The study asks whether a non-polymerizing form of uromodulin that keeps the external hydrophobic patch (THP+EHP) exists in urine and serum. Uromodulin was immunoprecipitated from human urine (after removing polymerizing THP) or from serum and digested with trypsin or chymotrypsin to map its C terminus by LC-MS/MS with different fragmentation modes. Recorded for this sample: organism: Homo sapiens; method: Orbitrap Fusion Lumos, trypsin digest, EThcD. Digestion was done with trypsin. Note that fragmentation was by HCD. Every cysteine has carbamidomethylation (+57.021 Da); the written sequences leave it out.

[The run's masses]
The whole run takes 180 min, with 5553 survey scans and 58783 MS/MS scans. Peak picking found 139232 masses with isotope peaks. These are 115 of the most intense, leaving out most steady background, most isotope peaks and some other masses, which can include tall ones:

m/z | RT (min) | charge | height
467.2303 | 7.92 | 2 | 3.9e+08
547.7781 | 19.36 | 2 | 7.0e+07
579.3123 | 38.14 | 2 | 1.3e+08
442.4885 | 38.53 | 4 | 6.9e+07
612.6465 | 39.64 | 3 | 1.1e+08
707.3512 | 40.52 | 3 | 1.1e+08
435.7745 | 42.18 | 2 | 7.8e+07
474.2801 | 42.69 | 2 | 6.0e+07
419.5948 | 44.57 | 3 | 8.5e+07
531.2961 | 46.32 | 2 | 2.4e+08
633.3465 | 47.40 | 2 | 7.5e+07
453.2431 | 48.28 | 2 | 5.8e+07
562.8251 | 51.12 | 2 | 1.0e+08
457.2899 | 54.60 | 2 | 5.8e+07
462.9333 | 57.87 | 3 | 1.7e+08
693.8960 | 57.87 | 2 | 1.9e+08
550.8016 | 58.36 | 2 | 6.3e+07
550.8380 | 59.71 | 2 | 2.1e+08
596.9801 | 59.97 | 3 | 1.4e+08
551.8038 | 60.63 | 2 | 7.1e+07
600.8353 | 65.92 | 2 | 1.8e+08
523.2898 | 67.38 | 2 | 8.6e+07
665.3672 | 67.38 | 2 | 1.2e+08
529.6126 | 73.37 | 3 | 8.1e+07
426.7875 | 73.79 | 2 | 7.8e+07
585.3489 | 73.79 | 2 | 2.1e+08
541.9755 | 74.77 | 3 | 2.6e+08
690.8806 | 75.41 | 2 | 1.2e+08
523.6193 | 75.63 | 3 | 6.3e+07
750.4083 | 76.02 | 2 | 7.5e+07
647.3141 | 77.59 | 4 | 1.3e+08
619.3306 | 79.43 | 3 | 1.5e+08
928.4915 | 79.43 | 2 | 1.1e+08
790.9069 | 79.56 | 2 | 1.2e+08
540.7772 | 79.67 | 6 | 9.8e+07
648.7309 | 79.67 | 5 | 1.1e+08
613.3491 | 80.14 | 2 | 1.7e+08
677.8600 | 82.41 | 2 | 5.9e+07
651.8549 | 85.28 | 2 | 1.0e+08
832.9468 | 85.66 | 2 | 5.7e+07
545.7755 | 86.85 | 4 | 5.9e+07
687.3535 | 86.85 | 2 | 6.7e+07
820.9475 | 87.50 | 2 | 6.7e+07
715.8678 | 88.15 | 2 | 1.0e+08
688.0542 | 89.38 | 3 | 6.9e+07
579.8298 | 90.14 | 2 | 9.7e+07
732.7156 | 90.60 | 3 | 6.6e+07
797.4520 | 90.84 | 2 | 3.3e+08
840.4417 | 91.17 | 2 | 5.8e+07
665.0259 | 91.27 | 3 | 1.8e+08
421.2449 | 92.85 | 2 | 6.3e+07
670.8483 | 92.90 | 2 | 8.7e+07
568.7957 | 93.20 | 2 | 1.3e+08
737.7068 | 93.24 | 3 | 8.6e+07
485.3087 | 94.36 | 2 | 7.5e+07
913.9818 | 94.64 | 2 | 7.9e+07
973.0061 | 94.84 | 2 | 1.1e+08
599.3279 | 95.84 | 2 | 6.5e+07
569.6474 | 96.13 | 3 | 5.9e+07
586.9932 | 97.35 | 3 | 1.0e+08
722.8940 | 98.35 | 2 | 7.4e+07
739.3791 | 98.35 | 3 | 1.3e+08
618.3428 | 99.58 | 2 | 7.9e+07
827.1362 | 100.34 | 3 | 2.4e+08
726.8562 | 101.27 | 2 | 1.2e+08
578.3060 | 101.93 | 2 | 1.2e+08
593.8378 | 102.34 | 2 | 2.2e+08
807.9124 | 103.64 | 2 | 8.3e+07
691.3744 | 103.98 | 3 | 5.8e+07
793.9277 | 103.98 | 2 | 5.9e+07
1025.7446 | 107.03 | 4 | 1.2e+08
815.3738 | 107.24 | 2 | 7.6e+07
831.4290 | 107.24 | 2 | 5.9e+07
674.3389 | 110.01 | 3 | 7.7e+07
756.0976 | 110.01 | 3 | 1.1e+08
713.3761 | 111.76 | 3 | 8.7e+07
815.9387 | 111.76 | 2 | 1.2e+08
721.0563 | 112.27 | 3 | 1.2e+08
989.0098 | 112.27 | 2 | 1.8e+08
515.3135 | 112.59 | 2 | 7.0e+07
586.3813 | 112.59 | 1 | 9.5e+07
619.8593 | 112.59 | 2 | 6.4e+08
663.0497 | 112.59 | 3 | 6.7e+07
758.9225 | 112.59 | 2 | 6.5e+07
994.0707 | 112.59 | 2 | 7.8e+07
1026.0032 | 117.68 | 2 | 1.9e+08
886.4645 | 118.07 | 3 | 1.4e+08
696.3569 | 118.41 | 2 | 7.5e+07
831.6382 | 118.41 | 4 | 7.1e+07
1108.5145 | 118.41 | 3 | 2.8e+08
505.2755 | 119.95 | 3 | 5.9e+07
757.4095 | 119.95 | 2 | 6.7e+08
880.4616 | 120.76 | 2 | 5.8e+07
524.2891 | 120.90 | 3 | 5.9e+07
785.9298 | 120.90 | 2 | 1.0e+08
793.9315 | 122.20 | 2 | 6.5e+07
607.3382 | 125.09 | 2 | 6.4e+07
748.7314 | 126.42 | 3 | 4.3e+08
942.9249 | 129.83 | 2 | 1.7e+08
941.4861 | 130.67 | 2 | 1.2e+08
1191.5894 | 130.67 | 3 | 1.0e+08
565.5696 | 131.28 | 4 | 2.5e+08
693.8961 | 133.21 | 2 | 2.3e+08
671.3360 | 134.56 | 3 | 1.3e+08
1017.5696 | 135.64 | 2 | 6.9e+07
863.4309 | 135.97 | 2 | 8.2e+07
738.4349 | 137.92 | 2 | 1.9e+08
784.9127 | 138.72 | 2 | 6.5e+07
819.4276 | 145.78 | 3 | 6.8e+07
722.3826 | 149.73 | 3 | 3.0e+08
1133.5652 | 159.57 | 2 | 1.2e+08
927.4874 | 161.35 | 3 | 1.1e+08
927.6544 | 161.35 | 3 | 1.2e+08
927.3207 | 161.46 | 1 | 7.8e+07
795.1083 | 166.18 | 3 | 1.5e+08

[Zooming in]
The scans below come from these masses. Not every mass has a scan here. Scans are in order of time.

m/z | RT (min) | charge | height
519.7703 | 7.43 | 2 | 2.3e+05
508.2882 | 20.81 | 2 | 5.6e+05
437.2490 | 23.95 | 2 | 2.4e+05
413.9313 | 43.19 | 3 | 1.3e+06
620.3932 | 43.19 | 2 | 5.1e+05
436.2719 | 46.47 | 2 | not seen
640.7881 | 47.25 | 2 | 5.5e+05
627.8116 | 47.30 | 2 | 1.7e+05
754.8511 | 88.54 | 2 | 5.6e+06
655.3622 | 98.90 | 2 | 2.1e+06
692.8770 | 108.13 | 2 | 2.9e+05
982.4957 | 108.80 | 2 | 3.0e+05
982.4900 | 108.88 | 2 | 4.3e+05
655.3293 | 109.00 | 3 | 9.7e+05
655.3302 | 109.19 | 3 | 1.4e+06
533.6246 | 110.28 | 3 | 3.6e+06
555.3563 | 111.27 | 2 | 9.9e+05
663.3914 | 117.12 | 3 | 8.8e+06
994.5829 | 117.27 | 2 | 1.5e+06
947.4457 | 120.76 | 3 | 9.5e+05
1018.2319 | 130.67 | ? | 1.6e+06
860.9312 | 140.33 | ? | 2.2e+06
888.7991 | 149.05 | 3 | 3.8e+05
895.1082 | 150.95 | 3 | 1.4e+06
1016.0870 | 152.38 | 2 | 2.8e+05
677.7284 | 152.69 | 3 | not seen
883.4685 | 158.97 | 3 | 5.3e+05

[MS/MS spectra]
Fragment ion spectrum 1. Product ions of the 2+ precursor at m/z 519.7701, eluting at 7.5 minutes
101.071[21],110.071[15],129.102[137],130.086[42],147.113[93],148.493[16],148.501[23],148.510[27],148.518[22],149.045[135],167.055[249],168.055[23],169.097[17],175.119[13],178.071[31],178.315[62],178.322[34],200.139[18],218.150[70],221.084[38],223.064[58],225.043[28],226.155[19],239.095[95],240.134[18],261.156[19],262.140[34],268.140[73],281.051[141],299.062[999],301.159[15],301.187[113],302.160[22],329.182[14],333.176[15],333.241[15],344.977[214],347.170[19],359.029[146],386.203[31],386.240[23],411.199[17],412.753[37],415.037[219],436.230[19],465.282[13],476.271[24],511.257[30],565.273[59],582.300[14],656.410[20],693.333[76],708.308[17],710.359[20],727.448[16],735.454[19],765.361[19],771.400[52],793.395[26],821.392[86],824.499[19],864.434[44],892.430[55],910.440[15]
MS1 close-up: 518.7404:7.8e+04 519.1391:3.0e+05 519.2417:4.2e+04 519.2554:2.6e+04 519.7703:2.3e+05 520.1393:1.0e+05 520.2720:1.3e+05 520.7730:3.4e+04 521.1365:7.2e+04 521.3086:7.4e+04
Peaks accounted for:
| m/z | ion |
|---|---|
| 147.113 | y_1 +K |
| 218.150 | y_2 +A |
| 302.160 | y_5^2 +EQQ |
| 771.400 | y_7 +PA |
| 386.203 | y_7^2 |
| 268.140 | b_2 +(-17.03)-QR |
| 436.230 | b_4 +PA |
| 565.273 | b_5 +E |
| 693.333 | b_6 +Q |
| 347.170 | b_6^2 |
| 821.392 | b_7 +Q |
| 411.199 | b_7^2 |
| 892.430 | b_8 +A |
| 129.102 | y_1-18 |
| 130.086 | y_1-17 |
| 200.139 | y_2-18 |
| 329.182 | y_3-17 |
| 793.395 | a_7 |
| 864.434 | a_8 |
| 511.257 | precursor-17^2 |
| 101.071 | imm. Q |
Peptide matches:
- (-17.03)-QRPAEQQAK (99%)

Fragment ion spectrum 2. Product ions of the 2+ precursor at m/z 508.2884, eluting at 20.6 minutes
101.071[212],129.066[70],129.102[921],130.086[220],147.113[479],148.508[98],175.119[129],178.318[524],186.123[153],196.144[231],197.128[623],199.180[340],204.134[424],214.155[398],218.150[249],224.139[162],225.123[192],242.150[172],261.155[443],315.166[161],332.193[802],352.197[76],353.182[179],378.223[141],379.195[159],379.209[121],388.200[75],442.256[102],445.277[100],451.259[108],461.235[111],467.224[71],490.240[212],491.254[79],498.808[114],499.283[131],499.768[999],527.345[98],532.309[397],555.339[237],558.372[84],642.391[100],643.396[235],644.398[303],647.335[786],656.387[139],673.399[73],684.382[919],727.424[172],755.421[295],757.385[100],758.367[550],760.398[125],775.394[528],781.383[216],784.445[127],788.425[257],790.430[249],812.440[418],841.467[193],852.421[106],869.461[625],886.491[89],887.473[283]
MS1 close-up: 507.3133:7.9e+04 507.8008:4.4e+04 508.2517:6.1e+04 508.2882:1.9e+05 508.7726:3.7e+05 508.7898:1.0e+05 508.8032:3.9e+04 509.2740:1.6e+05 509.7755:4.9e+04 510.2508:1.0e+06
Peaks accounted for:
| m/z | ion |
|---|---|
| 147.113 | y_1 +K |
| 204.134 | y_2 +G |
| 261.155 | y_3 +G |
| 332.193 | y_4 +A |
| 461.235 | y_5 +E |
| 760.398 | y_7 +WL |
| 442.256 | b_3 +RVW |
| 555.339 | b_4 +L |
| 684.382 | b_5 +E |
| 755.421 | b_6 +A |
| 812.440 | b_7 +G |
| 869.461 | b_8 +G |
| 129.102 | y_1-18 |
| 130.086 | y_1-17 |
| 186.123 | y_2-18 |
| 315.166 | y_4-17 |
| 527.345 | a_4 |
| 656.387 | a_5 |
| 727.424 | a_6 |
| 784.445 | a_7 |
| 841.467 | a_8 |
| 499.283 | precursor-18^2 |
Peptide matches:
- RVWLEAGGK (99%)
Likely co-fragmented peptide: QLQDSLNAK (2+, m/z 508.77): y_2 218.150, b_2 242.150, y_4 445.277, y_5 532.309, y_6 647.335, y_7 775.394

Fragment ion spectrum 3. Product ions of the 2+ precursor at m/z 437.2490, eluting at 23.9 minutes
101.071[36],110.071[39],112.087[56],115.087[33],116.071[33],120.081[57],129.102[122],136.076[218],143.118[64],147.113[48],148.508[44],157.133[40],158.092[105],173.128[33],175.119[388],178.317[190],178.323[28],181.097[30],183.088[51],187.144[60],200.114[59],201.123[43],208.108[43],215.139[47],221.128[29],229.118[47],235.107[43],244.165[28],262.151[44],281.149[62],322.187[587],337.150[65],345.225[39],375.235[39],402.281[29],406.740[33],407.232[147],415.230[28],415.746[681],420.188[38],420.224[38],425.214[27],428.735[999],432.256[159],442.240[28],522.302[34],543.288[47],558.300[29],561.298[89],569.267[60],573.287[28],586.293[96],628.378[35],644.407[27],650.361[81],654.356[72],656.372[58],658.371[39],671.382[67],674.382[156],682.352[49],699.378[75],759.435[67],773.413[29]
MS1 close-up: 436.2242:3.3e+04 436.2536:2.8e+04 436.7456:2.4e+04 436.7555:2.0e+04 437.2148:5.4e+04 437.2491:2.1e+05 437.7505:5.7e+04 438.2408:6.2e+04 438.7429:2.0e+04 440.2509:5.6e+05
Peaks accounted for:
| m/z | ion |
|---|---|
| 175.119 | y_1 +R |
| 345.225 | y_3 +GL |
| 432.256 | y_4 +S |
| 561.298 | y_5 +E |
| 281.149 | y_5^2 |
| 674.382 | y_6 +L |
| 200.114 | b_1 +(+43.01)-R |
| 442.240 | b_3 +LE |
| 586.293 | b_5 +SG |
| 699.378 | b_6 +L |
| 158.092 | y_1-17 |
| 415.230 | y_4-17 |
| 543.288 | y_5-18 |
| 656.372 | y_6-18 |
| 425.214 | b_3-17 |
| 569.267 | b_5-17 |
| 682.352 | b_6-17 |
| 558.300 | a_5 |
| 671.382 | a_6 |
| 428.735 | precursor-17^2 |
| 112.087 | imm. R-17 |
Peptide matches:
- (+43.01)-RLESGLR (85%)

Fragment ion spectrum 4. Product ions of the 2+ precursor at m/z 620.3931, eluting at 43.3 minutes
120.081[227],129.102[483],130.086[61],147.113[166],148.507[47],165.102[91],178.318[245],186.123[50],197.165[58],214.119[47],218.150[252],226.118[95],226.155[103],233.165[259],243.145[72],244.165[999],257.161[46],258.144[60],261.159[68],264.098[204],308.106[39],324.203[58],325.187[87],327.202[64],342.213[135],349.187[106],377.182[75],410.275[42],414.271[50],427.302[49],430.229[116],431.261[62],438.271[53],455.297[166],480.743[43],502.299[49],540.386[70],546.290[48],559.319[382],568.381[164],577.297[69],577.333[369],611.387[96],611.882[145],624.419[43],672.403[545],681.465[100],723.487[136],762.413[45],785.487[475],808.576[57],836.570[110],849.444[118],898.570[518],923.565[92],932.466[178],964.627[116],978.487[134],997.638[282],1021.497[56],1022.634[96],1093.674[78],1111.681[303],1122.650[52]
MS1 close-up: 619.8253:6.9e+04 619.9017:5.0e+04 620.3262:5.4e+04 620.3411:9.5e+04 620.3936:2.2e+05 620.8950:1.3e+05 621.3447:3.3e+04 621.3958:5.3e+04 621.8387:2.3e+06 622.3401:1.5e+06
Peaks accounted for:
| m/z | ion |
|---|---|
| 147.113 | y_1 +K |
| 218.150 | y_2 +A |
| 431.261 | y_5 +GGV |
| 502.299 | y_6 +A |
| 559.319 | y_7 +G |
| 672.403 | y_8 +I |
| 785.487 | y_9 +I |
| 898.570 | y_10 +L |
| 997.638 | y_11 +V |
| 1111.681 | y_12 +N |
| 243.145 | b_2 +KN |
| 342.213 | b_3 +V |
| 455.297 | b_4 +L |
| 568.381 | b_5 +I |
| 681.465 | b_6 +I |
| 923.565 | b_10 |
| 1022.634 | b_11 +V |
| 1093.674 | b_12 +A |
| 129.102 | y_1-18 |
| 130.086 | y_1-17 |
| 226.118 | b_2-17 |
| 324.203 | b_3-18 |
| 325.187 | b_3-17 |
| 438.271 | b_4-17 |
| 427.302 | a_4 |
| 540.386 | a_5 |
| 611.387 | precursor-18^2 |
| 611.882 | precursor-17^2 |
| 186.123 | int(NV-28) |
| 214.119 | int(NV) |
| 327.202 | int(NVL) |
Peptide matches:
- KNVLIIGAGGVAK (99%)

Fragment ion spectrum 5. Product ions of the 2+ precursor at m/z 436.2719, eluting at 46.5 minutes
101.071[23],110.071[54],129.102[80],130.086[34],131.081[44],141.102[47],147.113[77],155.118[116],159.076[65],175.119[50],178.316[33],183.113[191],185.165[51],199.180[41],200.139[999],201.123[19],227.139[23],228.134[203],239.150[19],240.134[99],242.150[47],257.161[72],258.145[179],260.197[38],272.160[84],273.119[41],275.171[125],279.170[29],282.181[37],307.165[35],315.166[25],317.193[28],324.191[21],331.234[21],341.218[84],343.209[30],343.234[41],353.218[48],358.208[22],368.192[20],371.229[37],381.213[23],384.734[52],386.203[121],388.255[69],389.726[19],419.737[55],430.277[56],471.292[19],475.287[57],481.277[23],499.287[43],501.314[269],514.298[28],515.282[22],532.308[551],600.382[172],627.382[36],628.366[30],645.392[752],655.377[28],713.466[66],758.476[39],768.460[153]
Peaks accounted for:
| m/z | ion |
|---|---|
| 175.119 | y_1 +R |
| 317.193 | y_3 +AA |
| 430.277 | y_4 +L |
| 501.314 | y_5 +A |
| 600.382 | y_6 +V |
| 713.466 | y_7 +L |
| 159.076 | b_2 +SA |
| 272.160 | b_3 +L |
| 371.229 | b_4 +V |
| 353.218 | b_4-18 |
| 131.081 | a_2 |
| 343.234 | a_4 |
Peptide matches:
- SALVALAAR (99%)
Likely co-fragmented peptide: NLLSNAIK (2+, m/z 436.76): y_1 147.113, b_2 228.134, y_2 260.197, y_3 331.234, b_3 341.218, y_5 532.308, y_6 645.392, y_7 758.476

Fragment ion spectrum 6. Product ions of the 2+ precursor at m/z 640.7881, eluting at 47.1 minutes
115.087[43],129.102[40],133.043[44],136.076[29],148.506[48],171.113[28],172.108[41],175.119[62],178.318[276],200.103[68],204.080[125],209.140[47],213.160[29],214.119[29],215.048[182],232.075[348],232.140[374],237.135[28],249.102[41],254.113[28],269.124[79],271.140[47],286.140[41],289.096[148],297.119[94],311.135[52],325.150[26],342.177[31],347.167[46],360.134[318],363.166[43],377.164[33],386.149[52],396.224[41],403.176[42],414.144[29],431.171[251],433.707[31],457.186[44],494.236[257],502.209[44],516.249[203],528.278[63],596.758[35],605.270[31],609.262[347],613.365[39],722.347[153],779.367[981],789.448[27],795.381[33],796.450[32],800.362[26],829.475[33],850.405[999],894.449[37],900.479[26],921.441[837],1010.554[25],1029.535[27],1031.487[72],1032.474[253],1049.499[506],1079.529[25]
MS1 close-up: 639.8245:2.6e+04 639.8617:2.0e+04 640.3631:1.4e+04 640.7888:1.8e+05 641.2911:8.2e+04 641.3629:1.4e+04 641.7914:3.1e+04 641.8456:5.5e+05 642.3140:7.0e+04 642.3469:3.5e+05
Peaks accounted for:
| m/z | ion |
|---|---|
| 175.119 | y_1 +R |
| 232.140 | y_2 +G |
| 347.167 | y_3 +D |
| 494.236 | y_4 +F |
| 609.262 | y_5 +D |
| 722.347 | y_6 +I |
| 779.367 | y_7 +G |
| 850.405 | y_8 +A |
| 921.441 | y_9 +A |
| 1049.499 | y_10 +Q |
| 605.270 | y_11^2 +C |
| 232.075 | b_2 +AC |
| 360.134 | b_3 +Q |
| 431.171 | b_4 +A |
| 502.209 | b_5 +A |
| 1031.487 | y_10-18 |
| 1032.474 | y_10-17 |
| 516.249 | y_10-18^2 |
| 596.758 | y_11-17^2 |
| 414.144 | b_4-17 |
| 204.080 | a_2 |
| 403.176 | a_4 |
| 171.113 | int(GI) |
| 172.108 | int(QA-28) |
| 200.103 | int(QA) |
| 271.140 | int(QAA) |
| 286.140 | int(GID) |
| 289.096 | int(CQ) |
| 133.043 | imm. C(cam) |
Peptide matches:
- ACQAAGIDFDGR (99%)

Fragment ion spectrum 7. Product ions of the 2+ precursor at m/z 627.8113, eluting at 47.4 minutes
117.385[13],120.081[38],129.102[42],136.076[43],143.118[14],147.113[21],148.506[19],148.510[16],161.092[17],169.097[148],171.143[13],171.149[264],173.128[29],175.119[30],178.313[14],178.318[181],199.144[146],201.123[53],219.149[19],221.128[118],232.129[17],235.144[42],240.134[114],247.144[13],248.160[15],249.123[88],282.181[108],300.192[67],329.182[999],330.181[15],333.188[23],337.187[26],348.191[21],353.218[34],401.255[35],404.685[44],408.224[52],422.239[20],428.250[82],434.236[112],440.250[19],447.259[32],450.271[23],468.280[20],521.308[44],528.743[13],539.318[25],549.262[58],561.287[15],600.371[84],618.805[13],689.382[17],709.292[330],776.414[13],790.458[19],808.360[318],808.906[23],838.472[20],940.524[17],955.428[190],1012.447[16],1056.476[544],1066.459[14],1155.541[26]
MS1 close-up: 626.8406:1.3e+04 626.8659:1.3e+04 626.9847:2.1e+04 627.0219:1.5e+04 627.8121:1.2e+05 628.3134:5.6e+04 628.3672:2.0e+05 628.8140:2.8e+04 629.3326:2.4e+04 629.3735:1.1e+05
Peaks accounted for:
| m/z | ion |
|---|---|
| 175.119 | y_1 +R |
| 333.188 | y_3 +GT |
| 434.236 | y_4 +T |
| 549.262 | y_5 +D |
| 709.292 | y_6 +C |
| 808.360 | y_7 +V |
| 404.685 | y_7^2 |
| 955.428 | y_8 +F |
| 1056.476 | y_9 +T |
| 528.743 | y_9^2 |
| 1155.541 | y_10 +V |
| 199.144 | b_2 +VV |
| 300.192 | b_3 +T |
| 447.259 | b_4 +F |
| 282.181 | b_3-18 |
| 171.149 | a_2 |
| 618.805 | precursor-18^2 |
| 173.128 | int(VT-28) |
| 201.123 | int(VT) |
| 219.149 | int(FV-28) |
| 221.128 | int(TF-28) |
| 247.144 | int(FV) |
| 249.123 | int(TF) |
| 330.181 | int(VTF-18) |
| 348.191 | int(VTF) |
| 120.081 | imm. F |
Peptide matches:
- VVTFVCDTGTR (99%)

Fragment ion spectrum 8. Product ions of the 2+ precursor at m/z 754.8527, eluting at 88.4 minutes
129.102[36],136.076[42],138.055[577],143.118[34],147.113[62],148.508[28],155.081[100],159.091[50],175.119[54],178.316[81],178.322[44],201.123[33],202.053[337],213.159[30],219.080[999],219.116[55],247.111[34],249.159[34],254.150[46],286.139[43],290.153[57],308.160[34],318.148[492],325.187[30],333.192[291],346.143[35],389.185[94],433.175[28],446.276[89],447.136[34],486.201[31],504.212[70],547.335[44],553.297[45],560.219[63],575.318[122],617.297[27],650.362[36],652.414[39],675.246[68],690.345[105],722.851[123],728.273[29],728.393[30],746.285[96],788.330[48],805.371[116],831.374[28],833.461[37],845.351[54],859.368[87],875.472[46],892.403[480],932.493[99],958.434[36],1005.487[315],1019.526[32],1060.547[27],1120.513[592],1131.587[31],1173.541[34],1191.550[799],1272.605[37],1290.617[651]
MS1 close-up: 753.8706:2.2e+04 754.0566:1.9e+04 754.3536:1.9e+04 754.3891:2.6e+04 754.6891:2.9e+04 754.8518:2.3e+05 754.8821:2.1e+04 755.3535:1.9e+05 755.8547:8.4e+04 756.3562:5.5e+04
Peaks accounted for:
| m/z | ion |
|---|---|
| 147.113 | y_1 +K |
| 333.192 | y_2 +W |
| 446.276 | y_3 +I |
| 575.318 | y_4 +E |
| 690.345 | y_5 +D |
| 805.371 | y_6 +D |
| 892.403 | y_7 +S |
| 1005.487 | y_8 +L |
| 1120.513 | y_9 +D |
| 1191.550 | y_10 +A |
| 1290.617 | y_11 +V |
| 219.080 | b_2 +AM(+15.99) |
| 318.148 | b_3 +V |
| 389.185 | b_4 +A |
| 504.212 | b_5 +D |
| 617.297 | b_6 +L |
| 129.102 | y_1-18 |
| 1173.541 | y_10-18 |
| 1272.605 | y_11-18 |
| 155.081 | b_2-64 |
| 254.150 | b_3-64 |
| 325.187 | b_4-64 |
| 486.201 | b_5-18 |
| 553.297 | b_6-64 |
| 290.153 | a_3 |
| 722.851 | precursor-64^2 |
| 201.123 | int(LS) |
| 219.116 | int(M(+15.99)V-28) |
| 247.111 | int(M(+15.99)V) |
| 286.139 | int(VAD) |
| 433.175 | int(M(+15.99)VAD) |
| 447.136 | int(SDDE) |
| 159.091 | imm. W |
Peptide matches:
- AM(+15.99)VADLSDDEIWK (99%)

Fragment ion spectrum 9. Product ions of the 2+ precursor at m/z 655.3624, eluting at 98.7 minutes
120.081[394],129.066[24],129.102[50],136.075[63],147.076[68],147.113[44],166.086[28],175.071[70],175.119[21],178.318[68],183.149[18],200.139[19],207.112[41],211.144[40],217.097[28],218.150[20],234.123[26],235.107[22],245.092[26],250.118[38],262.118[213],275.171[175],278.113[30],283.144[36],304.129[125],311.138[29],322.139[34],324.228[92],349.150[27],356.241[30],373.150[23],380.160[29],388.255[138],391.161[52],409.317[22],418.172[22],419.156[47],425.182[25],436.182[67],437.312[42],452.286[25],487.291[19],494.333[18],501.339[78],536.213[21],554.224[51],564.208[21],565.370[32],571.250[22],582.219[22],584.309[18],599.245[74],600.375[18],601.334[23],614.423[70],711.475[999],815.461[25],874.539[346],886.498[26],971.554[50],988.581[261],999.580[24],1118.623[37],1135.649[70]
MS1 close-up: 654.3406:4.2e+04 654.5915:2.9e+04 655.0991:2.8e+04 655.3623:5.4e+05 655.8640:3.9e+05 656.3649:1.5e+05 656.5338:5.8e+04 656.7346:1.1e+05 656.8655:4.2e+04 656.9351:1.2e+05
Peaks accounted for:
| m/z | ion |
|---|---|
| 147.113 | y_1 +K |
| 218.150 | y_2 +A |
| 275.171 | y_3 +G |
| 388.255 | y_4 +I |
| 501.339 | y_5 +L |
| 614.423 | y_6 +L |
| 711.475 | y_7 +P |
| 356.241 | y_7^2 |
| 874.539 | y_8 +Y |
| 988.581 | y_9 +N |
| 1135.649 | y_10 +F |
| 175.071 | b_2 +SS |
| 322.139 | b_3 +F |
| 436.182 | b_4 +N |
| 599.245 | b_5 +Y |
| 129.102 | y_1-18 |
| 200.139 | y_2-18 |
| 971.554 | y_9-17 |
| 1118.623 | y_10-17 |
| 304.129 | b_3-18 |
| 418.172 | b_4-18 |
| 419.156 | b_4-17 |
| 582.219 | b_5-17 |
| 147.076 | a_2 |
| 571.250 | a_5 |
| 129.066 | int(GA) |
| 183.149 | int(PL-28) |
| 207.112 | int(SF-28) |
| 211.144 | int(PL) |
| 217.097 | int(SF-18) |
| 234.123 | int(FN-28) |
| 235.107 | int(SF) |
| 250.118 | int(NY-28) |
| 262.118 | int(FN) |
| 278.113 | int(NY) |
| 324.228 | int(PLL) |
| 349.150 | int(SFN) |
| 425.182 | int(FNY) |
| 437.312 | int(PLLI) |
| 487.291 | int(YPLL) |
| 494.333 | int(PLLIG) |
| 565.370 | int(PLLIGA) |
| 120.081 | imm. F |
| 136.075 | imm. Y |
Peptide matches:
- SSFNYPLLIGAK (99%)

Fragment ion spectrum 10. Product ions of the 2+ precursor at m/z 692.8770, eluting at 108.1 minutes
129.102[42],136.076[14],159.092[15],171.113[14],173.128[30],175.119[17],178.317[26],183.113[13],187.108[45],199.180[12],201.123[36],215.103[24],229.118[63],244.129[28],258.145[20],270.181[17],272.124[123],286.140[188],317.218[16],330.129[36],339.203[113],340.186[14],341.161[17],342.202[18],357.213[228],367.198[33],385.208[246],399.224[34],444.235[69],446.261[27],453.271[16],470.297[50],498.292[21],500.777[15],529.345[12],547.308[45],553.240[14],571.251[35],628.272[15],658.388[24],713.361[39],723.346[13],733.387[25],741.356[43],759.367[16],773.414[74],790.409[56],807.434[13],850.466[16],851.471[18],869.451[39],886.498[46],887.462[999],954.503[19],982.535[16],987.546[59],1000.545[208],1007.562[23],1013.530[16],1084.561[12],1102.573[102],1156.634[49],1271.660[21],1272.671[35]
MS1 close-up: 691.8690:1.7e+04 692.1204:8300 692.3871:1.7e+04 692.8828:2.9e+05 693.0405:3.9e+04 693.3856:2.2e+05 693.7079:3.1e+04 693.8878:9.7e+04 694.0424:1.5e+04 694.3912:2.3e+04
Peaks accounted for:
| m/z | ion |
|---|---|
| 850.466 | y_7 |
| 1013.530 | y_8 +Y |
| 201.123 | b_2 +SL |
| 258.145 | b_3 +G |
| 129.102 | y_1-18 |
| 183.113 | b_2-18 |
| 173.128 | a_2 |
| 136.076 | imm. Y |
| 851.471 | y_7 13C |
Peptide matches:
- SLGLYYINLAEK via the M+1 peak (40%)
- LGVDVDNEGVLVR (10%)

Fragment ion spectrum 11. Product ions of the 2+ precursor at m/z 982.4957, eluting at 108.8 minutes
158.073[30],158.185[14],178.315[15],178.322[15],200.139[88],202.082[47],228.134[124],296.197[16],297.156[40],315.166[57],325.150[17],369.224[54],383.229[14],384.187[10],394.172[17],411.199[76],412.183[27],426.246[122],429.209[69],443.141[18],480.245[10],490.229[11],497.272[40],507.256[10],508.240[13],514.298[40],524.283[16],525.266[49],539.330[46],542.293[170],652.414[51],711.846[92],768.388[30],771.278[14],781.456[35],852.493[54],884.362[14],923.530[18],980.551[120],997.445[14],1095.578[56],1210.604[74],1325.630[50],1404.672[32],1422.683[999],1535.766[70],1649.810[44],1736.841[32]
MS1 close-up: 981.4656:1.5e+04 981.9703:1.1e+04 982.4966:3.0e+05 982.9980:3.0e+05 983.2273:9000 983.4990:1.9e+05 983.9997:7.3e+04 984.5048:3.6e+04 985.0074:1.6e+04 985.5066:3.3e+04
Peaks accounted for:
| m/z | ion |
|---|---|
| 369.224 | y_3 +PPR |
| 426.246 | y_4 +G |
| 539.330 | y_5 +L |
| 652.414 | y_6 +L |
| 781.456 | y_7 +E |
| 852.493 | y_8 +A |
| 923.530 | y_9 +A |
| 980.551 | y_10 +G |
| 1095.578 | y_11 +D |
| 1210.604 | y_12 +D |
| 1325.630 | y_13 +D |
| 1422.683 | y_14 +P |
| 711.846 | y_14^2 |
| 1535.766 | y_15 +L |
| 768.388 | y_15^2 |
| 1649.810 | y_16 +N |
| 1736.841 | y_17 +S |
| 228.134 | b_2 +NL |
| 315.166 | b_3 +S |
| 429.209 | b_4 +N |
| 542.293 | b_5 +L |
| 1404.672 | y_14-18 |
| 297.156 | b_3-18 |
| 411.199 | b_4-18 |
| 412.183 | b_4-17 |
| 524.283 | b_5-18 |
| 525.266 | b_5-17 |
| 200.139 | a_2 |
| 514.298 | a_5 |
| 202.082 | int(SN) |
| 443.141 | int(PDDD) |
Peptide matches:
- NLSNLPDDDGAAELLGPPR (90%)

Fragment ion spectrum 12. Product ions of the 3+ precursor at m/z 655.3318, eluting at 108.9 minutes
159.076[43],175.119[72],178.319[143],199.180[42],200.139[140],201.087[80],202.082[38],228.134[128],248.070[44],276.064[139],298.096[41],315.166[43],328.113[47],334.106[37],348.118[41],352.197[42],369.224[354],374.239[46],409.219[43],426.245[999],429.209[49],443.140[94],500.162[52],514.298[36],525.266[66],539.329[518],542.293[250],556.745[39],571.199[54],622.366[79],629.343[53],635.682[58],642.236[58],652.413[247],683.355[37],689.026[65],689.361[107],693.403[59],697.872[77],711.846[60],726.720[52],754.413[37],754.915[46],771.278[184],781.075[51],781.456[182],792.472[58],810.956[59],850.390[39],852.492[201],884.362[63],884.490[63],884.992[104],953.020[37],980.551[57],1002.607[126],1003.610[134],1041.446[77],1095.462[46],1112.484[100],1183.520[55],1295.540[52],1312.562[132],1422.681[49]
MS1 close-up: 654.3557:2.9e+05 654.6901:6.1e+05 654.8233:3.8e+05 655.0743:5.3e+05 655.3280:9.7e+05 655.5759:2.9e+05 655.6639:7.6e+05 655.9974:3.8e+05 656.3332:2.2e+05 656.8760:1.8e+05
Same neutral mass as scan 11, in a different charge state and at about the same time. The peaks in common include that scan's y_4, y_5, y_6, y_7, y_8, y_10, y_14 and y_14^2.
Peaks accounted for:
| m/z | ion |
|---|---|
| 175.119 | y_1 +R |
| 369.224 | y_3 +PP |
| 426.245 | y_4 +G |
| 539.329 | y_5 +L |
| 652.413 | y_6 +L |
| 781.456 | y_7 +E |
| 852.492 | y_8 +A |
| 980.551 | y_10 +GA |
| 1422.681 | y_14 |
| 711.846 | y_14^2 |
| 228.134 | b_2 +NL |
| 315.166 | b_3 +S |
| 429.209 | b_4 +N |
| 542.293 | b_5 +L |
| 1041.446 | b_10 |
| 1112.484 | b_11 +A |
| 1183.520 | b_12 +A |
| 1312.562 | b_13 +E |
| 352.197 | y_3-17 |
| 409.219 | y_4-17 |
| 525.266 | b_5-17 |
| 1095.462 | b_11-17 |
| 1295.540 | b_13-17 |
| 200.139 | a_2 |
| 514.298 | a_5 |
| 201.087 | int(AE) |
| 202.082 | int(SN) |
| 328.113 | int(PDD) |
| 443.140 | int(PDDD) |
| 500.162 | int(PDDDG) |
| 571.199 | int(PDDDGA) |
Peptide matches:
- NLSNLPDDDGAAELLGPPR (99%)

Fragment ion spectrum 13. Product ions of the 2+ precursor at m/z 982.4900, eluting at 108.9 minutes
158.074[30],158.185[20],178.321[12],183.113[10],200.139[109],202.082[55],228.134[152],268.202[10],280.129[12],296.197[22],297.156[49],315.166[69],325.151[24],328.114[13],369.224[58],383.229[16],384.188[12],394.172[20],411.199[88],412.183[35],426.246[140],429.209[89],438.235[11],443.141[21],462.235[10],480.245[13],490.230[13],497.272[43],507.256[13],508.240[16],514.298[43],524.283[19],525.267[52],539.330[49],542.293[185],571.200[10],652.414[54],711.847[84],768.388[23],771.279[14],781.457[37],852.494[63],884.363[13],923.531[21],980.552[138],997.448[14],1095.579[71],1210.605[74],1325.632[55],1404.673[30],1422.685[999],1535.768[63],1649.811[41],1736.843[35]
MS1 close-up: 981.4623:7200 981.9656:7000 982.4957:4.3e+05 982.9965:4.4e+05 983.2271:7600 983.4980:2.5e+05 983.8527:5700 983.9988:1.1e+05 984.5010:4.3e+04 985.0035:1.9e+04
The same neutral mass as scan 12, at another charge and at about the same time. Shared peaks include scan 12's y_4, y_5, y_6, y_7, y_8, y_10, y_14 and y_14^2.
Peaks accounted for:
| m/z | ion |
|---|---|
| 369.224 | y_3 +PPR |
| 426.246 | y_4 +G |
| 539.330 | y_5 +L |
| 652.414 | y_6 +L |
| 781.457 | y_7 +E |
| 852.494 | y_8 +A |
| 923.531 | y_9 +A |
| 980.552 | y_10 +G |
| 1095.579 | y_11 +D |
| 1210.605 | y_12 +D |
| 1325.632 | y_13 +D |
| 1422.685 | y_14 +P |
| 711.847 | y_14^2 |
| 1535.768 | y_15 +L |
| 768.388 | y_15^2 |
| 1649.811 | y_16 +N |
| 1736.843 | y_17 +S |
| 228.134 | b_2 +NL |
| 315.166 | b_3 +S |
| 429.209 | b_4 +N |
| 542.293 | b_5 +L |
| 1404.673 | y_14-18 |
| 297.156 | b_3-18 |
| 411.199 | b_4-18 |
| 412.183 | b_4-17 |
| 524.283 | b_5-18 |
| 525.267 | b_5-17 |
| 200.139 | a_2 |
| 514.298 | a_5 |
| 202.082 | int(SN) |
| 328.114 | int(PDD) |
| 443.141 | int(PDDD) |
| 571.200 | int(PDDDGA) |
Peptide matches:
- NLSNLPDDDGAAELLGPPR (99%)

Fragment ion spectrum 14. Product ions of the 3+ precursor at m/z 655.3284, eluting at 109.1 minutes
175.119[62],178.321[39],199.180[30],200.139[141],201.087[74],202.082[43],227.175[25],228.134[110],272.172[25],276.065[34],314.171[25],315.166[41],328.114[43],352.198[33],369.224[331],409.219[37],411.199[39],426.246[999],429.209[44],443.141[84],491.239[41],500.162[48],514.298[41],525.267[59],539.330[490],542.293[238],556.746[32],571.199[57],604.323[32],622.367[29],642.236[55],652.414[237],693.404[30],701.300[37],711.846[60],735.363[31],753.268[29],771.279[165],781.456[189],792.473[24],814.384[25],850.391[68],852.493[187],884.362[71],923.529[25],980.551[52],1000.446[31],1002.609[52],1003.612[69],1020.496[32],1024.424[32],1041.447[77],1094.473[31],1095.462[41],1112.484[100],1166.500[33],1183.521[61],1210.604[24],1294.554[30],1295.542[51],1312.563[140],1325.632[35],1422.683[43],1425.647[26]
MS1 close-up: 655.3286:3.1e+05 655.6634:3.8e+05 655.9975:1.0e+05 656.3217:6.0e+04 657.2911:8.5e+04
Same neutral mass as scan 13, in a different charge state and at about the same time. Shared peaks include that scan's y_7, y_8, y_9, y_10, y_12, y_13, y_14 and y_14^2.
Peaks accounted for:
| m/z | ion |
|---|---|
| 175.119 | y_1 +R |
| 272.172 | y_2 +P |
| 369.224 | y_3 +P |
| 426.246 | y_4 +G |
| 539.330 | y_5 +L |
| 652.414 | y_6 +L |
| 781.456 | y_7 +E |
| 852.493 | y_8 +A |
| 923.529 | y_9 +A |
| 980.551 | y_10 +G |
| 1210.604 | y_12 +DD |
| 1325.632 | y_13 +D |
| 1422.683 | y_14 +P |
| 711.846 | y_14^2 |
| 228.134 | b_2 +NL |
| 315.166 | b_3 +S |
| 429.209 | b_4 +N |
| 542.293 | b_5 +L |
| 1041.447 | b_10 |
| 1112.484 | b_11 +A |
| 1183.521 | b_12 +A |
| 1312.563 | b_13 +E |
| 1425.647 | b_14 +L |
| 352.198 | y_3-17 |
| 409.219 | y_4-17 |
| 411.199 | b_4-18 |
| 525.267 | b_5-17 |
| 1024.424 | b_10-17 |
| 1094.473 | b_11-18 |
| 1095.462 | b_11-17 |
| 1166.500 | b_12-17 |
| 1294.554 | b_13-18 |
| 1295.542 | b_13-17 |
| 200.139 | a_2 |
| 514.298 | a_5 |
| 199.180 | int(LL-28) |
| 201.087 | int(AE) |
| 202.082 | int(SN) |
| 227.175 | int(LL) |
| 314.171 | int(AEL) |
| 328.114 | int(PDD) |
| 443.141 | int(PDDD) |
| 500.162 | int(PDDDG) |
| 571.199 | int(PDDDGA) |
Peptide matches:
- NLSNLPDDDGAAELLGPPR (99%)

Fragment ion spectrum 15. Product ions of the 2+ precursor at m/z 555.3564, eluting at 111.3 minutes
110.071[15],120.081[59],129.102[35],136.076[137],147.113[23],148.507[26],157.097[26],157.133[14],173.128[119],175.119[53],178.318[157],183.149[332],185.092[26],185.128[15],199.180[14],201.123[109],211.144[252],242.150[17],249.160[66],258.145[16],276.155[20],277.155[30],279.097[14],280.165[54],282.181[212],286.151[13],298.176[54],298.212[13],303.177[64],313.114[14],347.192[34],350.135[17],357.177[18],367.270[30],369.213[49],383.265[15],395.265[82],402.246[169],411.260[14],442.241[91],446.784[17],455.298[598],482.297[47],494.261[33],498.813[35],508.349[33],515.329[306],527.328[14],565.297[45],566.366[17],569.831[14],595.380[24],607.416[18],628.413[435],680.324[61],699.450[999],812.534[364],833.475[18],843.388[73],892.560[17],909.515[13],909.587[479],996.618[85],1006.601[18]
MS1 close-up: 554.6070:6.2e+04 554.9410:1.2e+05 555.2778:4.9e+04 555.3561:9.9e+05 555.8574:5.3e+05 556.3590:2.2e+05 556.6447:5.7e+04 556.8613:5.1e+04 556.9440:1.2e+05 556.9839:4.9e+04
Peaks accounted for:
| m/z | ion |
|---|---|
| 175.119 | y_1 +R |
| 303.177 | y_2 +Q |
| 402.246 | y_3 +V |
| 515.329 | y_4 +L |
| 628.413 | y_5 +L |
| 699.450 | y_6 +A |
| 812.534 | y_7 +L |
| 909.587 | y_8 +P |
| 455.298 | y_8^2 |
| 996.618 | y_9 +S |
| 498.813 | y_9^2 |
| 201.123 | b_2 +IS |
| 298.176 | b_3 +P |
| 411.260 | b_4 +L |
| 482.297 | b_5 +A |
| 595.380 | b_6 +L |
| 286.151 | y_2-17 |
| 892.560 | y_8-17 |
| 446.784 | y_8-17^2 |
| 280.165 | b_3-18 |
| 173.128 | a_2 |
| 383.265 | a_4 |
| 157.097 | int(SP-28) |
| 157.133 | int(LA-28) |
| 183.149 | int(PL-28) |
| 185.092 | int(SP) |
| 185.128 | int(LA) |
| 211.144 | int(PL) |
| 282.181 | int(PLA) |
| 298.212 | int(LAL) |
| 369.213 | int(SPLA) |
| 395.265 | int(PLAL) |
| 508.349 | int(PLALL) |
| 607.416 | int(PLALLV) |
Peptide matches:
- ISPLALLVQR (99%)

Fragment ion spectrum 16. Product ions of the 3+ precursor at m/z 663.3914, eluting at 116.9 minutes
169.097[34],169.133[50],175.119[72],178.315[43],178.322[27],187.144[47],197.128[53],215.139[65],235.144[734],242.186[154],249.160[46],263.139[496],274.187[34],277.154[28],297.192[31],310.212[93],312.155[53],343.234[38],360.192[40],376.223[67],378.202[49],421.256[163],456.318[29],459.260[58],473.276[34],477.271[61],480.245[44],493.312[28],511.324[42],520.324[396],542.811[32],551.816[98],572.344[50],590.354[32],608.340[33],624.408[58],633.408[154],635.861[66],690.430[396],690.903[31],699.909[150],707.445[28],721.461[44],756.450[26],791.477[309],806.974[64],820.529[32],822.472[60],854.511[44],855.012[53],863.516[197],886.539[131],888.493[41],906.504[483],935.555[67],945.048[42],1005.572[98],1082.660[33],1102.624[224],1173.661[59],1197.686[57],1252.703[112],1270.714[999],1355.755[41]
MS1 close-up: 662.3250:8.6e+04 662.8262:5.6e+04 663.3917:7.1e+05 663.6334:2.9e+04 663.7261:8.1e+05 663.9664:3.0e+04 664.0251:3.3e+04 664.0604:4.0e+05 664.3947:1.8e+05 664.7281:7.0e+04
Peaks accounted for:
| m/z | ion |
|---|---|
| 175.119 | y_1 +R |
| 274.187 | y_2 +V |
| 421.256 | y_3 +F |
| 520.324 | y_4 +V |
| 633.408 | y_5 +I |
| 690.430 | y_6 +G |
| 791.477 | y_7 +T |
| 906.504 | y_8 +D |
| 1005.572 | y_9 +V |
| 1102.624 | y_10 +P |
| 551.816 | y_10^2 |
| 1173.661 | y_11 +A |
| 1270.714 | y_12 +P |
| 635.861 | y_12^2 |
| 699.909 | y_13^2 +K |
| 756.450 | y_14^2 +L |
| 806.974 | y_15^2 +T |
| 863.516 | y_16^2 +L |
| 945.048 | y_17^2 +Y |
| 263.139 | b_2 +VY |
| 376.223 | b_3 +L |
| 477.271 | b_4 +T |
| 590.354 | b_5 +L |
| 886.539 | b_8 +KPA |
| 1082.660 | b_10 +PV |
| 1197.686 | b_11 +D |
| 1355.755 | b_13 +TG |
| 888.493 | y_8-18 |
| 542.811 | y_10-18^2 |
| 1252.703 | y_12-18 |
| 690.903 | y_13-18^2 |
| 854.511 | y_16-18^2 |
| 459.260 | b_4-18 |
| 572.344 | b_5-18 |
| 235.144 | a_2 |
| 169.097 | int(PA) |
| 169.133 | int(PV-28) |
| 187.144 | int(LT-28) |
| 197.128 | int(PV) |
| 215.139 | int(LT) |
| 242.186 | int(LK) |
| 249.160 | int(YL-28) |
| 277.154 | int(YL) |
| 297.192 | int(KPA) |
| 312.155 | int(PVD) |
| 343.234 | int(TLK) |
| 360.192 | int(YLT-18) |
| 378.202 | int(YLT) |
| 456.318 | int(LTLK) |
| 480.245 | int(PAPVD) |
| 855.012 | y_16-18^2 13C |
Peptide matches:
- VYLTLKPAPVDTGIVFVR (99%)

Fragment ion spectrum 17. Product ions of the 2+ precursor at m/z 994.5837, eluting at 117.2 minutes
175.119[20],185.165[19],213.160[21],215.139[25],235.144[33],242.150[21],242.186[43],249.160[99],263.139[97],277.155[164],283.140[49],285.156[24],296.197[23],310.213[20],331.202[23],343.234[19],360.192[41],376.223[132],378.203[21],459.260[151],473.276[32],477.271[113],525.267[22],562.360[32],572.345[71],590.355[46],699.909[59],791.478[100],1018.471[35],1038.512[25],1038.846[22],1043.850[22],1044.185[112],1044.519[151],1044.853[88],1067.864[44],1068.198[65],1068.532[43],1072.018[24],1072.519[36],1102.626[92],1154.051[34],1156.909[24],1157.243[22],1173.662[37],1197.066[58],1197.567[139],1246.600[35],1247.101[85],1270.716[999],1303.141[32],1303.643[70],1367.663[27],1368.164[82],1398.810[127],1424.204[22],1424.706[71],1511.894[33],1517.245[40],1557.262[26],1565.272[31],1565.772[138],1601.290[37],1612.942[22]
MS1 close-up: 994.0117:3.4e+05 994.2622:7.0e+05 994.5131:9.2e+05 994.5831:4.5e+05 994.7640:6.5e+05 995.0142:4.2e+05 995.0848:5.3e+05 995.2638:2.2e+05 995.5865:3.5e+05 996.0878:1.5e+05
The same neutral mass as scan 16, at another charge and at about the same time. Shared peaks include scan 16's b_4, b_5, y_1, y_7, y_10, y_11, y_12 and y_13^2.
Peaks accounted for:
| m/z | ion |
|---|---|
| 175.119 | y_1 +R |
| 791.478 | y_7 |
| 1102.626 | y_10 +PVD |
| 1173.662 | y_11 +A |
| 1270.716 | y_12 +P |
| 1398.810 | y_13 +K |
| 699.909 | y_13^2 |
| 1511.894 | y_14 +L |
| 1612.942 | y_15 +T |
| 263.139 | b_2 +VY |
| 376.223 | b_3 +L |
| 477.271 | b_4 +T |
| 590.355 | b_5 +L |
| 459.260 | b_4-18 |
| 572.345 | b_5-18 |
| 235.144 | a_2 |
| 562.360 | a_5 |
| 185.165 | int(IV-28) |
| 213.160 | int(IV) |
| 215.139 | int(LT) |
| 242.186 | int(LK) |
| 249.160 | int(YL-28) |
| 277.155 | int(YL) |
| 343.234 | int(TLK) |
| 360.192 | int(YLT-18) |
| 378.203 | int(YLT) |
Peptide matches:
- VYLTLKPAPVDTGIVFVR (99%)

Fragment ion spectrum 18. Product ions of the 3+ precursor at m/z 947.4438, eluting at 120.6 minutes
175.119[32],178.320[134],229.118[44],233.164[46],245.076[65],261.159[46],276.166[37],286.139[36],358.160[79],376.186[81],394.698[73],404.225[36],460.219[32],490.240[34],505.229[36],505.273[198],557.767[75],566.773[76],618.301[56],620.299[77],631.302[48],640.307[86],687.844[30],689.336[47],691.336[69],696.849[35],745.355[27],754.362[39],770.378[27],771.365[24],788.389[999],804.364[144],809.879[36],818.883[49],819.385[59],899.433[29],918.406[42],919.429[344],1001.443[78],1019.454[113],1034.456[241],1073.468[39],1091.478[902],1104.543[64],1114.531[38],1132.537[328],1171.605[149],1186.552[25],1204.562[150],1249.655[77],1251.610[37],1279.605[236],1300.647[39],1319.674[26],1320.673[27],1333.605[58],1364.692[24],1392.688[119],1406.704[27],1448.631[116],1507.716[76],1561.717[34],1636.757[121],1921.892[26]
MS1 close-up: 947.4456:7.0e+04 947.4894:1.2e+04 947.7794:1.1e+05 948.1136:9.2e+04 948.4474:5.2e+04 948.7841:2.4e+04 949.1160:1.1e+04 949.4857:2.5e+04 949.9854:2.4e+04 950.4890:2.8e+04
Peaks accounted for:
| m/z | ion |
|---|---|
| 175.119 | y_1 +R |
| 276.166 | y_2 +T |
| 404.225 | y_3 +Q |
| 505.273 | y_4 +T |
| 620.299 | y_5 +D |
| 691.336 | y_6 +A |
| 788.389 | y_7 +P |
| 394.698 | y_7^2 |
| 919.429 | y_8 +M |
| 460.219 | y_8^2 |
| 1034.456 | y_9 +D |
| 1091.478 | y_10 +G |
| 1204.562 | y_11 +I |
| 1333.605 | y_12 +E |
| 1448.631 | y_13 +D |
| 1561.717 | y_14 +L |
| 490.240 | b_4 |
| 618.301 | b_5 +Q |
| 689.336 | b_6 +A |
| 804.364 | b_7 +D |
| 918.406 | b_9 +GG |
| 1019.454 | b_10 +T |
| 1132.537 | b_11 +L |
| 566.773 | b_11^2 |
| 1279.605 | b_12 +F |
| 640.307 | b_12^2 |
| 1392.688 | b_13 +L |
| 696.849 | b_13^2 |
| 1507.716 | b_14 +D |
| 754.362 | b_14^2 |
| 1636.757 | b_15 +E |
| 818.883 | b_15^2 |
| 1921.892 | b_18 +IGD |
| 770.378 | y_7-18 |
| 771.365 | y_7-17 |
| 1073.468 | y_10-18 |
| 1186.552 | y_11-18 |
| 1001.443 | b_10-18 |
| 1114.531 | b_11-18 |
| 557.767 | b_11-18^2 |
| 631.302 | b_12-18^2 |
| 687.844 | b_13-18^2 |
| 745.355 | b_14-18^2 |
| 809.879 | b_15-18^2 |
| 1104.543 | a_11 |
| 1251.610 | a_12 |
| 1364.692 | a_13 |
| 229.118 | int(LD) |
| 233.164 | int(LF-28) |
| 245.076 | int(DE) |
| 261.159 | int(LF) |
| 286.139 | int(IGD) |
| 358.160 | int(LDE) |
| 376.186 | int(FLD) |
| 505.229 | int(FLDE) |
| 819.385 | b_15^2 13C |
Peptide matches:
- GRFEQADGGTLFLDEIGDMPADTQTR (99%)

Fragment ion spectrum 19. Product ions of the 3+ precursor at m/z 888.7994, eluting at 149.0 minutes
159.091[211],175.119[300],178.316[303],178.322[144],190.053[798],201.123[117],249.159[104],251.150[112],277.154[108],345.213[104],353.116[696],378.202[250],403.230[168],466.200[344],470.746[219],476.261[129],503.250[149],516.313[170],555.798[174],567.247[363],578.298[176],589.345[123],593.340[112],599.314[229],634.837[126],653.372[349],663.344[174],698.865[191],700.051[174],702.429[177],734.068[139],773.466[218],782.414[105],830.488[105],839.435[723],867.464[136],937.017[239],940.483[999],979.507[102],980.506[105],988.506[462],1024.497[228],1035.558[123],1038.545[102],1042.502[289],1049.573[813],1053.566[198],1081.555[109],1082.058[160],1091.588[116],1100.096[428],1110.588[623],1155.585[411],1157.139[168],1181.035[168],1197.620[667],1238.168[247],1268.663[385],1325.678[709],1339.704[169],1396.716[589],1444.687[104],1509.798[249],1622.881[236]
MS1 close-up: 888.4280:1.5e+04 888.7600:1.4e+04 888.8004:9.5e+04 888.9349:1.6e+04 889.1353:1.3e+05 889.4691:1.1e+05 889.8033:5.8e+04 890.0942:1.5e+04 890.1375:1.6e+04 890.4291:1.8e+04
Peaks accounted for:
| m/z | ion |
|---|---|
| 175.119 | y_1 +R |
| 403.230 | y_3 +LD |
| 516.313 | y_4 +L |
| 653.372 | y_5 +H |
| 782.414 | y_6 +E |
| 839.435 | y_7 +G |
| 940.483 | y_8 +T |
| 470.746 | y_8^2 |
| 1053.566 | y_9 +L |
| 1110.588 | y_10 +G |
| 555.798 | y_10^2 |
| 1197.620 | y_11 +S |
| 599.314 | y_11^2 |
| 1325.678 | y_13 +GA |
| 663.344 | y_13^2 |
| 1509.798 | y_15 +LA |
| 1622.881 | y_16 +L |
| 937.017 | y_18^2 +HI |
| 1049.573 | y_20^2 +PQ |
| 1100.096 | y_21^2 +T |
| 1238.168 | y_23^2 +YL |
| 190.053 | b_1 +(+42.01)-M(+15.99) |
| 353.116 | b_2 +Y |
| 466.200 | b_3 +L |
| 567.247 | b_4 +T |
| 1042.502 | b_8 |
| 1155.585 | b_9 +L |
| 578.298 | b_9^2 |
| 1268.663 | b_10 +L |
| 634.837 | b_10^2 |
| 1339.704 | b_11 +A |
| 1396.716 | b_12 +G |
| 698.865 | b_12^2 |
| 1035.558 | y_9-18 |
| 1091.588 | y_21-17^2 |
| 503.250 | b_4-64 |
| 1024.497 | b_8-18 |
| 867.464 | precursor-64^3 |
| 249.159 | int(YL-28) |
| 251.150 | int(HI) |
| 277.154 | int(YL) |
| 378.202 | int(YLT) |
| 476.261 | int(PQHI) |
| 589.345 | int(PQHIL) |
| 702.429 | int(PQHILL) |
Peptide matches:
- (+42.01)-M(+15.99)YLTPQHILLAGASGLTGEHLLDR (99%)

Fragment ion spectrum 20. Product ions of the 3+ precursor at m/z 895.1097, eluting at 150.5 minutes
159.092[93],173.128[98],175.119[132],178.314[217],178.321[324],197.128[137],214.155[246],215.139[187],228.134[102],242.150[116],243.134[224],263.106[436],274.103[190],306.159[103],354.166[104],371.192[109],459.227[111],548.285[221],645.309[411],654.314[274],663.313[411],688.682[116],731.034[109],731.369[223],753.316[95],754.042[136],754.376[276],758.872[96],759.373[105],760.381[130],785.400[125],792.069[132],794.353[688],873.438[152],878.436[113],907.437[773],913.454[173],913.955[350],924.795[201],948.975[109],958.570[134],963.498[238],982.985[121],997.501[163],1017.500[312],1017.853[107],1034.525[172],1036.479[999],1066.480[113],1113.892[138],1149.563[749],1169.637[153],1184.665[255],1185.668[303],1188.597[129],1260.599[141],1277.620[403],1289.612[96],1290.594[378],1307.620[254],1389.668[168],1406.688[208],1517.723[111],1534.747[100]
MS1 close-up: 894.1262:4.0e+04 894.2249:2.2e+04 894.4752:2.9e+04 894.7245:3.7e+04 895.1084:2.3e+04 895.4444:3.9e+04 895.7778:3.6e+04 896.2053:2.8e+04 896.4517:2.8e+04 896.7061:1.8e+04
Peaks accounted for:
| m/z | ion |
|---|---|
| 175.119 | y_1 +R |
| 306.159 | y_2 +M |
| 548.285 | y_4 +EL |
| 663.313 | y_5 +D |
| 794.353 | y_6 +M |
| 907.437 | y_7 +L |
| 1036.479 | y_8 +E |
| 1149.563 | y_9 +L |
| 1277.620 | y_10 +Q |
| 242.150 | b_2 +QI |
| 371.192 | b_3 +E |
| 1034.525 | b_9 |
| 1307.620 | b_12 +SAD |
| 654.314 | b_12^2 |
| 1406.688 | b_13 +V |
| 1534.747 | b_14 +Q |
| 1260.599 | y_10-17 |
| 354.166 | b_3-17 |
| 459.227 | b_8-18^2 |
| 1017.500 | b_9-17 |
| 1289.612 | b_12-18 |
| 1290.594 | b_12-17 |
| 1389.668 | b_13-17 |
| 1517.723 | b_14-17 |
| 758.872 | b_14-18^2 |
| 214.155 | a_2 |
| 215.139 | int(IE-28) |
| 228.134 | int(QV) |
| 243.134 | int(IE) |
| 274.103 | int(SAD) |
| 759.373 | b_14-18^2 13C |
Peptide matches:
- QIEALDHQVSADVQLELMDELMR (99%)

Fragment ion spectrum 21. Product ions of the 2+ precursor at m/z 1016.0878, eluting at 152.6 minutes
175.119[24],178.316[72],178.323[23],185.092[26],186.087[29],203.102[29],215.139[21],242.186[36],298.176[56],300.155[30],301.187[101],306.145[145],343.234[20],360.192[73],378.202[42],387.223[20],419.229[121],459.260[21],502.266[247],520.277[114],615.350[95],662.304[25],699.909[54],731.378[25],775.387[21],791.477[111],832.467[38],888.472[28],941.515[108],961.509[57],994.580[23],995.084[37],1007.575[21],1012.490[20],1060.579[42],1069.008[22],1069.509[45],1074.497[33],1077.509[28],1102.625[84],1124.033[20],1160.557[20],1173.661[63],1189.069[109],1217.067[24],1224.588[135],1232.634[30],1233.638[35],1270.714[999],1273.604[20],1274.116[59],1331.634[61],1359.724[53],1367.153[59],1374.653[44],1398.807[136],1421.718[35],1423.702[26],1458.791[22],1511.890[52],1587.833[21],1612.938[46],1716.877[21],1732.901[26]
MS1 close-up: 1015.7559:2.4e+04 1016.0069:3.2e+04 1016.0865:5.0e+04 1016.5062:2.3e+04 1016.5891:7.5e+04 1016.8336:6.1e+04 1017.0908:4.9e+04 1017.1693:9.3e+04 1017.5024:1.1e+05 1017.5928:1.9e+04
Against scan 17, this peptide measures about 43.01 Da heavier. The peaks in common include scan 17's y_7, y_10, y_11, y_12, y_13, y_13^2, y_14 and y_15. Moved by the same mass: that scan's b_2 to 306.145, b_3 to 419.229, b_4 to 520.277.
Peaks accounted for:
| m/z | ion |
|---|---|
| 175.119 | y_1 +R |
| 791.477 | y_7 |
| 1102.625 | y_10 +PVD |
| 1173.661 | y_11 +A |
| 1270.714 | y_12 +P |
| 1398.807 | y_13 +K |
| 699.909 | y_13^2 |
| 1511.890 | y_14 +L |
| 1612.938 | y_15 +T |
| 306.145 | b_2 +(+43.01)-VY |
| 419.229 | b_3 +L |
| 520.277 | b_4 +T |
| 502.266 | b_4-18 |
| 615.350 | b_5-18 |
| 1007.575 | precursor-17^2 |
| 215.139 | int(LT) |
| 242.186 | int(LK) |
| 343.234 | int(TLK) |
| 360.192 | int(YLT-18) |
| 378.202 | int(YLT) |
Peptide matches:
- (+43.01)-VYLTLKPAPVDTGIVFVR (85%)

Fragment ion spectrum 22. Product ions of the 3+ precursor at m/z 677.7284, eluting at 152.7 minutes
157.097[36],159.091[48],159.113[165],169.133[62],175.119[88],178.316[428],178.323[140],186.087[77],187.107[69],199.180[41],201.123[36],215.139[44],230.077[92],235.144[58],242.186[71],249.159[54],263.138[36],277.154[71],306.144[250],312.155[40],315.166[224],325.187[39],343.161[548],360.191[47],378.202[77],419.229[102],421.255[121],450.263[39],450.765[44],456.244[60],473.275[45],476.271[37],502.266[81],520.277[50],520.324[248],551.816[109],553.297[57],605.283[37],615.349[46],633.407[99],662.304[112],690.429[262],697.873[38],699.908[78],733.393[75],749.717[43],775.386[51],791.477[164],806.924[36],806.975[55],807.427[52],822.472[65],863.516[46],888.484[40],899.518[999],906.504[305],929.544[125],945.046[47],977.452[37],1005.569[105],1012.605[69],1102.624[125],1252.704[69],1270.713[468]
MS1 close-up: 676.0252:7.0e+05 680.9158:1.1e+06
The same neutral mass as scan 21, in a different charge state and at about the same time. Recurring here: scan 21's b_2, b_3, b_4, y_1, y_7, y_10, y_12 and y_13^2.
Peaks accounted for:
| m/z | ion |
|---|---|
| 175.119 | y_1 +R |
| 421.255 | y_3 +FV |
| 520.324 | y_4 +V |
| 633.407 | y_5 +I |
| 690.429 | y_6 +G |
| 791.477 | y_7 +T |
| 906.504 | y_8 +D |
| 1005.569 | y_9 +V |
| 1102.624 | y_10 +P |
| 551.816 | y_10^2 |
| 1270.713 | y_12 +PA |
| 699.908 | y_13^2 +K |
| 806.975 | y_15^2 +TL |
| 863.516 | y_16^2 +L |
| 945.046 | y_17^2 +Y |
| 306.144 | b_2 +(+43.01)-VY |
| 419.229 | b_3 +L |
| 520.277 | b_4 +T |
| 929.544 | b_8 |
| 1252.704 | y_12-18 |
| 502.266 | b_4-18 |
| 615.349 | b_5-18 |
| 215.139 | int(LT) |
| 242.186 | int(LK) |
| 249.159 | int(YL-28) |
| 277.154 | int(YL) |
| 312.155 | int(PVD) |
| 360.191 | int(YLT-18) |
| 378.202 | int(YLT) |
Peptide matches:
- (+43.01)-VYLTLKPAPVDTGIVFVR (85%)

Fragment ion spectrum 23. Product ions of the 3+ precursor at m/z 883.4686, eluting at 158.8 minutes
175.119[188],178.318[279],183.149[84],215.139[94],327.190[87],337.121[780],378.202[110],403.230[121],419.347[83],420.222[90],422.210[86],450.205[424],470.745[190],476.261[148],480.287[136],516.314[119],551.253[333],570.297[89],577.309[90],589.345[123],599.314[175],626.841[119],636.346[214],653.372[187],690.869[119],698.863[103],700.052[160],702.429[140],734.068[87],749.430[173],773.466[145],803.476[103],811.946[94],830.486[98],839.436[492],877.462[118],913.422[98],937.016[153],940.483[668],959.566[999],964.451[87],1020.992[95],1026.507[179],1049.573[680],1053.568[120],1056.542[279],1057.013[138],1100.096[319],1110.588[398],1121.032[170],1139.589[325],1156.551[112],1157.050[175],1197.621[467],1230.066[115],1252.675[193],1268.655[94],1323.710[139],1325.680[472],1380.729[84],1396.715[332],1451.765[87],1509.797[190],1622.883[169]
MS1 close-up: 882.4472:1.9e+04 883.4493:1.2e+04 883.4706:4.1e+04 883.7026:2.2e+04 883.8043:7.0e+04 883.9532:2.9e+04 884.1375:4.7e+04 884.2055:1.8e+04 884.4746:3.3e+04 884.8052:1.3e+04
Relative to scan 19, this peptide measures about 15.99 Da lighter. The peaks in common include that scan's y_11, y_11^2, y_13, y_15, y_16, y_18^2, y_20^2 and y_21^2. Moved by the same mass: scan 19's b_2 to 337.121, b_3 to 450.205, b_4 to 551.253, b_8 to 1026.507, b_9 to 1139.589.
Peaks accounted for:
| m/z | ion |
|---|---|
| 175.119 | y_1 +R |
| 403.230 | y_3 +LD |
| 516.314 | y_4 +L |
| 653.372 | y_5 +H |
| 327.190 | y_5^2 |
| 839.436 | y_7 +GE |
| 420.222 | y_7^2 |
| 940.483 | y_8 +T |
| 470.745 | y_8^2 |
| 1053.568 | y_9 +L |
| 1110.588 | y_10 +G |
| 1197.621 | y_11 +S |
| 599.314 | y_11^2 |
| 1268.655 | y_12 +A |
| 1325.680 | y_13 +G |
| 1396.715 | y_14 +A |
| 698.863 | y_14^2 |
| 1509.797 | y_15 +L |
| 1622.883 | y_16 +L |
| 811.946 | y_16^2 |
| 937.016 | y_18^2 +HI |
| 1049.573 | y_20^2 +PQ |
| 1100.096 | y_21^2 +T |
| 337.121 | b_2 +(+42.01)-MY |
| 450.205 | b_3 +L |
| 551.253 | b_4 +T |
| 913.422 | b_7 +PQH |
| 1026.507 | b_8 +I |
| 1139.589 | b_9 +L |
| 570.297 | b_9^2 |
| 1252.675 | b_10 +L |
| 626.841 | b_10^2 |
| 1323.710 | b_11 +A |
| 1380.729 | b_12 +G |
| 690.869 | b_12^2 |
| 1451.765 | b_13 +A |
| 636.346 | y_5-17 |
| 422.210 | a_3 |
| 877.462 | precursor-18^3 |
| 215.139 | int(LT) |
| 378.202 | int(YLT) |
| 476.261 | int(PQHI) |
| 589.345 | int(PQHIL) |
| 702.429 | int(PQHILL) |
Peptide matches:
- (+42.01)-MYLTPQHILLAGASGLTGEHLLDR (99%)

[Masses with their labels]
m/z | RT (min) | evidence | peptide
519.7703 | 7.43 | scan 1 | (-17.03)-QRPAEQQAK
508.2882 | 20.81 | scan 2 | RVWLEAGGK
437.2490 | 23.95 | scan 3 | (+43.01)-RLESGLR
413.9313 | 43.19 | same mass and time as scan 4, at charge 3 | KNVLIIGAGGVAK
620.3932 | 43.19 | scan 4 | KNVLIIGAGGVAK
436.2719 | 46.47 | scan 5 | SALVALAAR
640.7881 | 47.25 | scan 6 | ACQAAGIDFDGR
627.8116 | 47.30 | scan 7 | VVTFVCDTGTR
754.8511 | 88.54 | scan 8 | AM(+15.99)VADLSDDEIWK
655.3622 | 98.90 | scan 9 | SSFNYPLLIGAK
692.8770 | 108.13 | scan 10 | SLGLYYINLAEK via the M+1 peak (only a guess)
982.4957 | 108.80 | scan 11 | NLSNLPDDDGAAELLGPPR
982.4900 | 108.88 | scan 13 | NLSNLPDDDGAAELLGPPR
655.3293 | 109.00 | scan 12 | NLSNLPDDDGAAELLGPPR
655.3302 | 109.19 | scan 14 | NLSNLPDDDGAAELLGPPR
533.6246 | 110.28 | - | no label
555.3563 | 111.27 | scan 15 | ISPLALLVQR
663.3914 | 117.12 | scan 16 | VYLTLKPAPVDTGIVFVR
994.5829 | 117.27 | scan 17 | VYLTLKPAPVDTGIVFVR
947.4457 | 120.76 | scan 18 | GRFEQADGGTLFLDEIGDMPADTQTR
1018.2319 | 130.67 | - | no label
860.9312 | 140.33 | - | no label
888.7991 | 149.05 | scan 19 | (+42.01)-M(+15.99)YLTPQHILLAGASGLTGEHLLDR
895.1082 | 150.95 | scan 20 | QIEALDHQVSADVQLELMDELMR
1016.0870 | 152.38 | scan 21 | (+43.01)-VYLTLKPAPVDTGIVFVR
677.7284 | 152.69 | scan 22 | (+43.01)-VYLTLKPAPVDTGIVFVR
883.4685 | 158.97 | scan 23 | (+42.01)-MYLTPQHILLAGASGLTGEHLLDR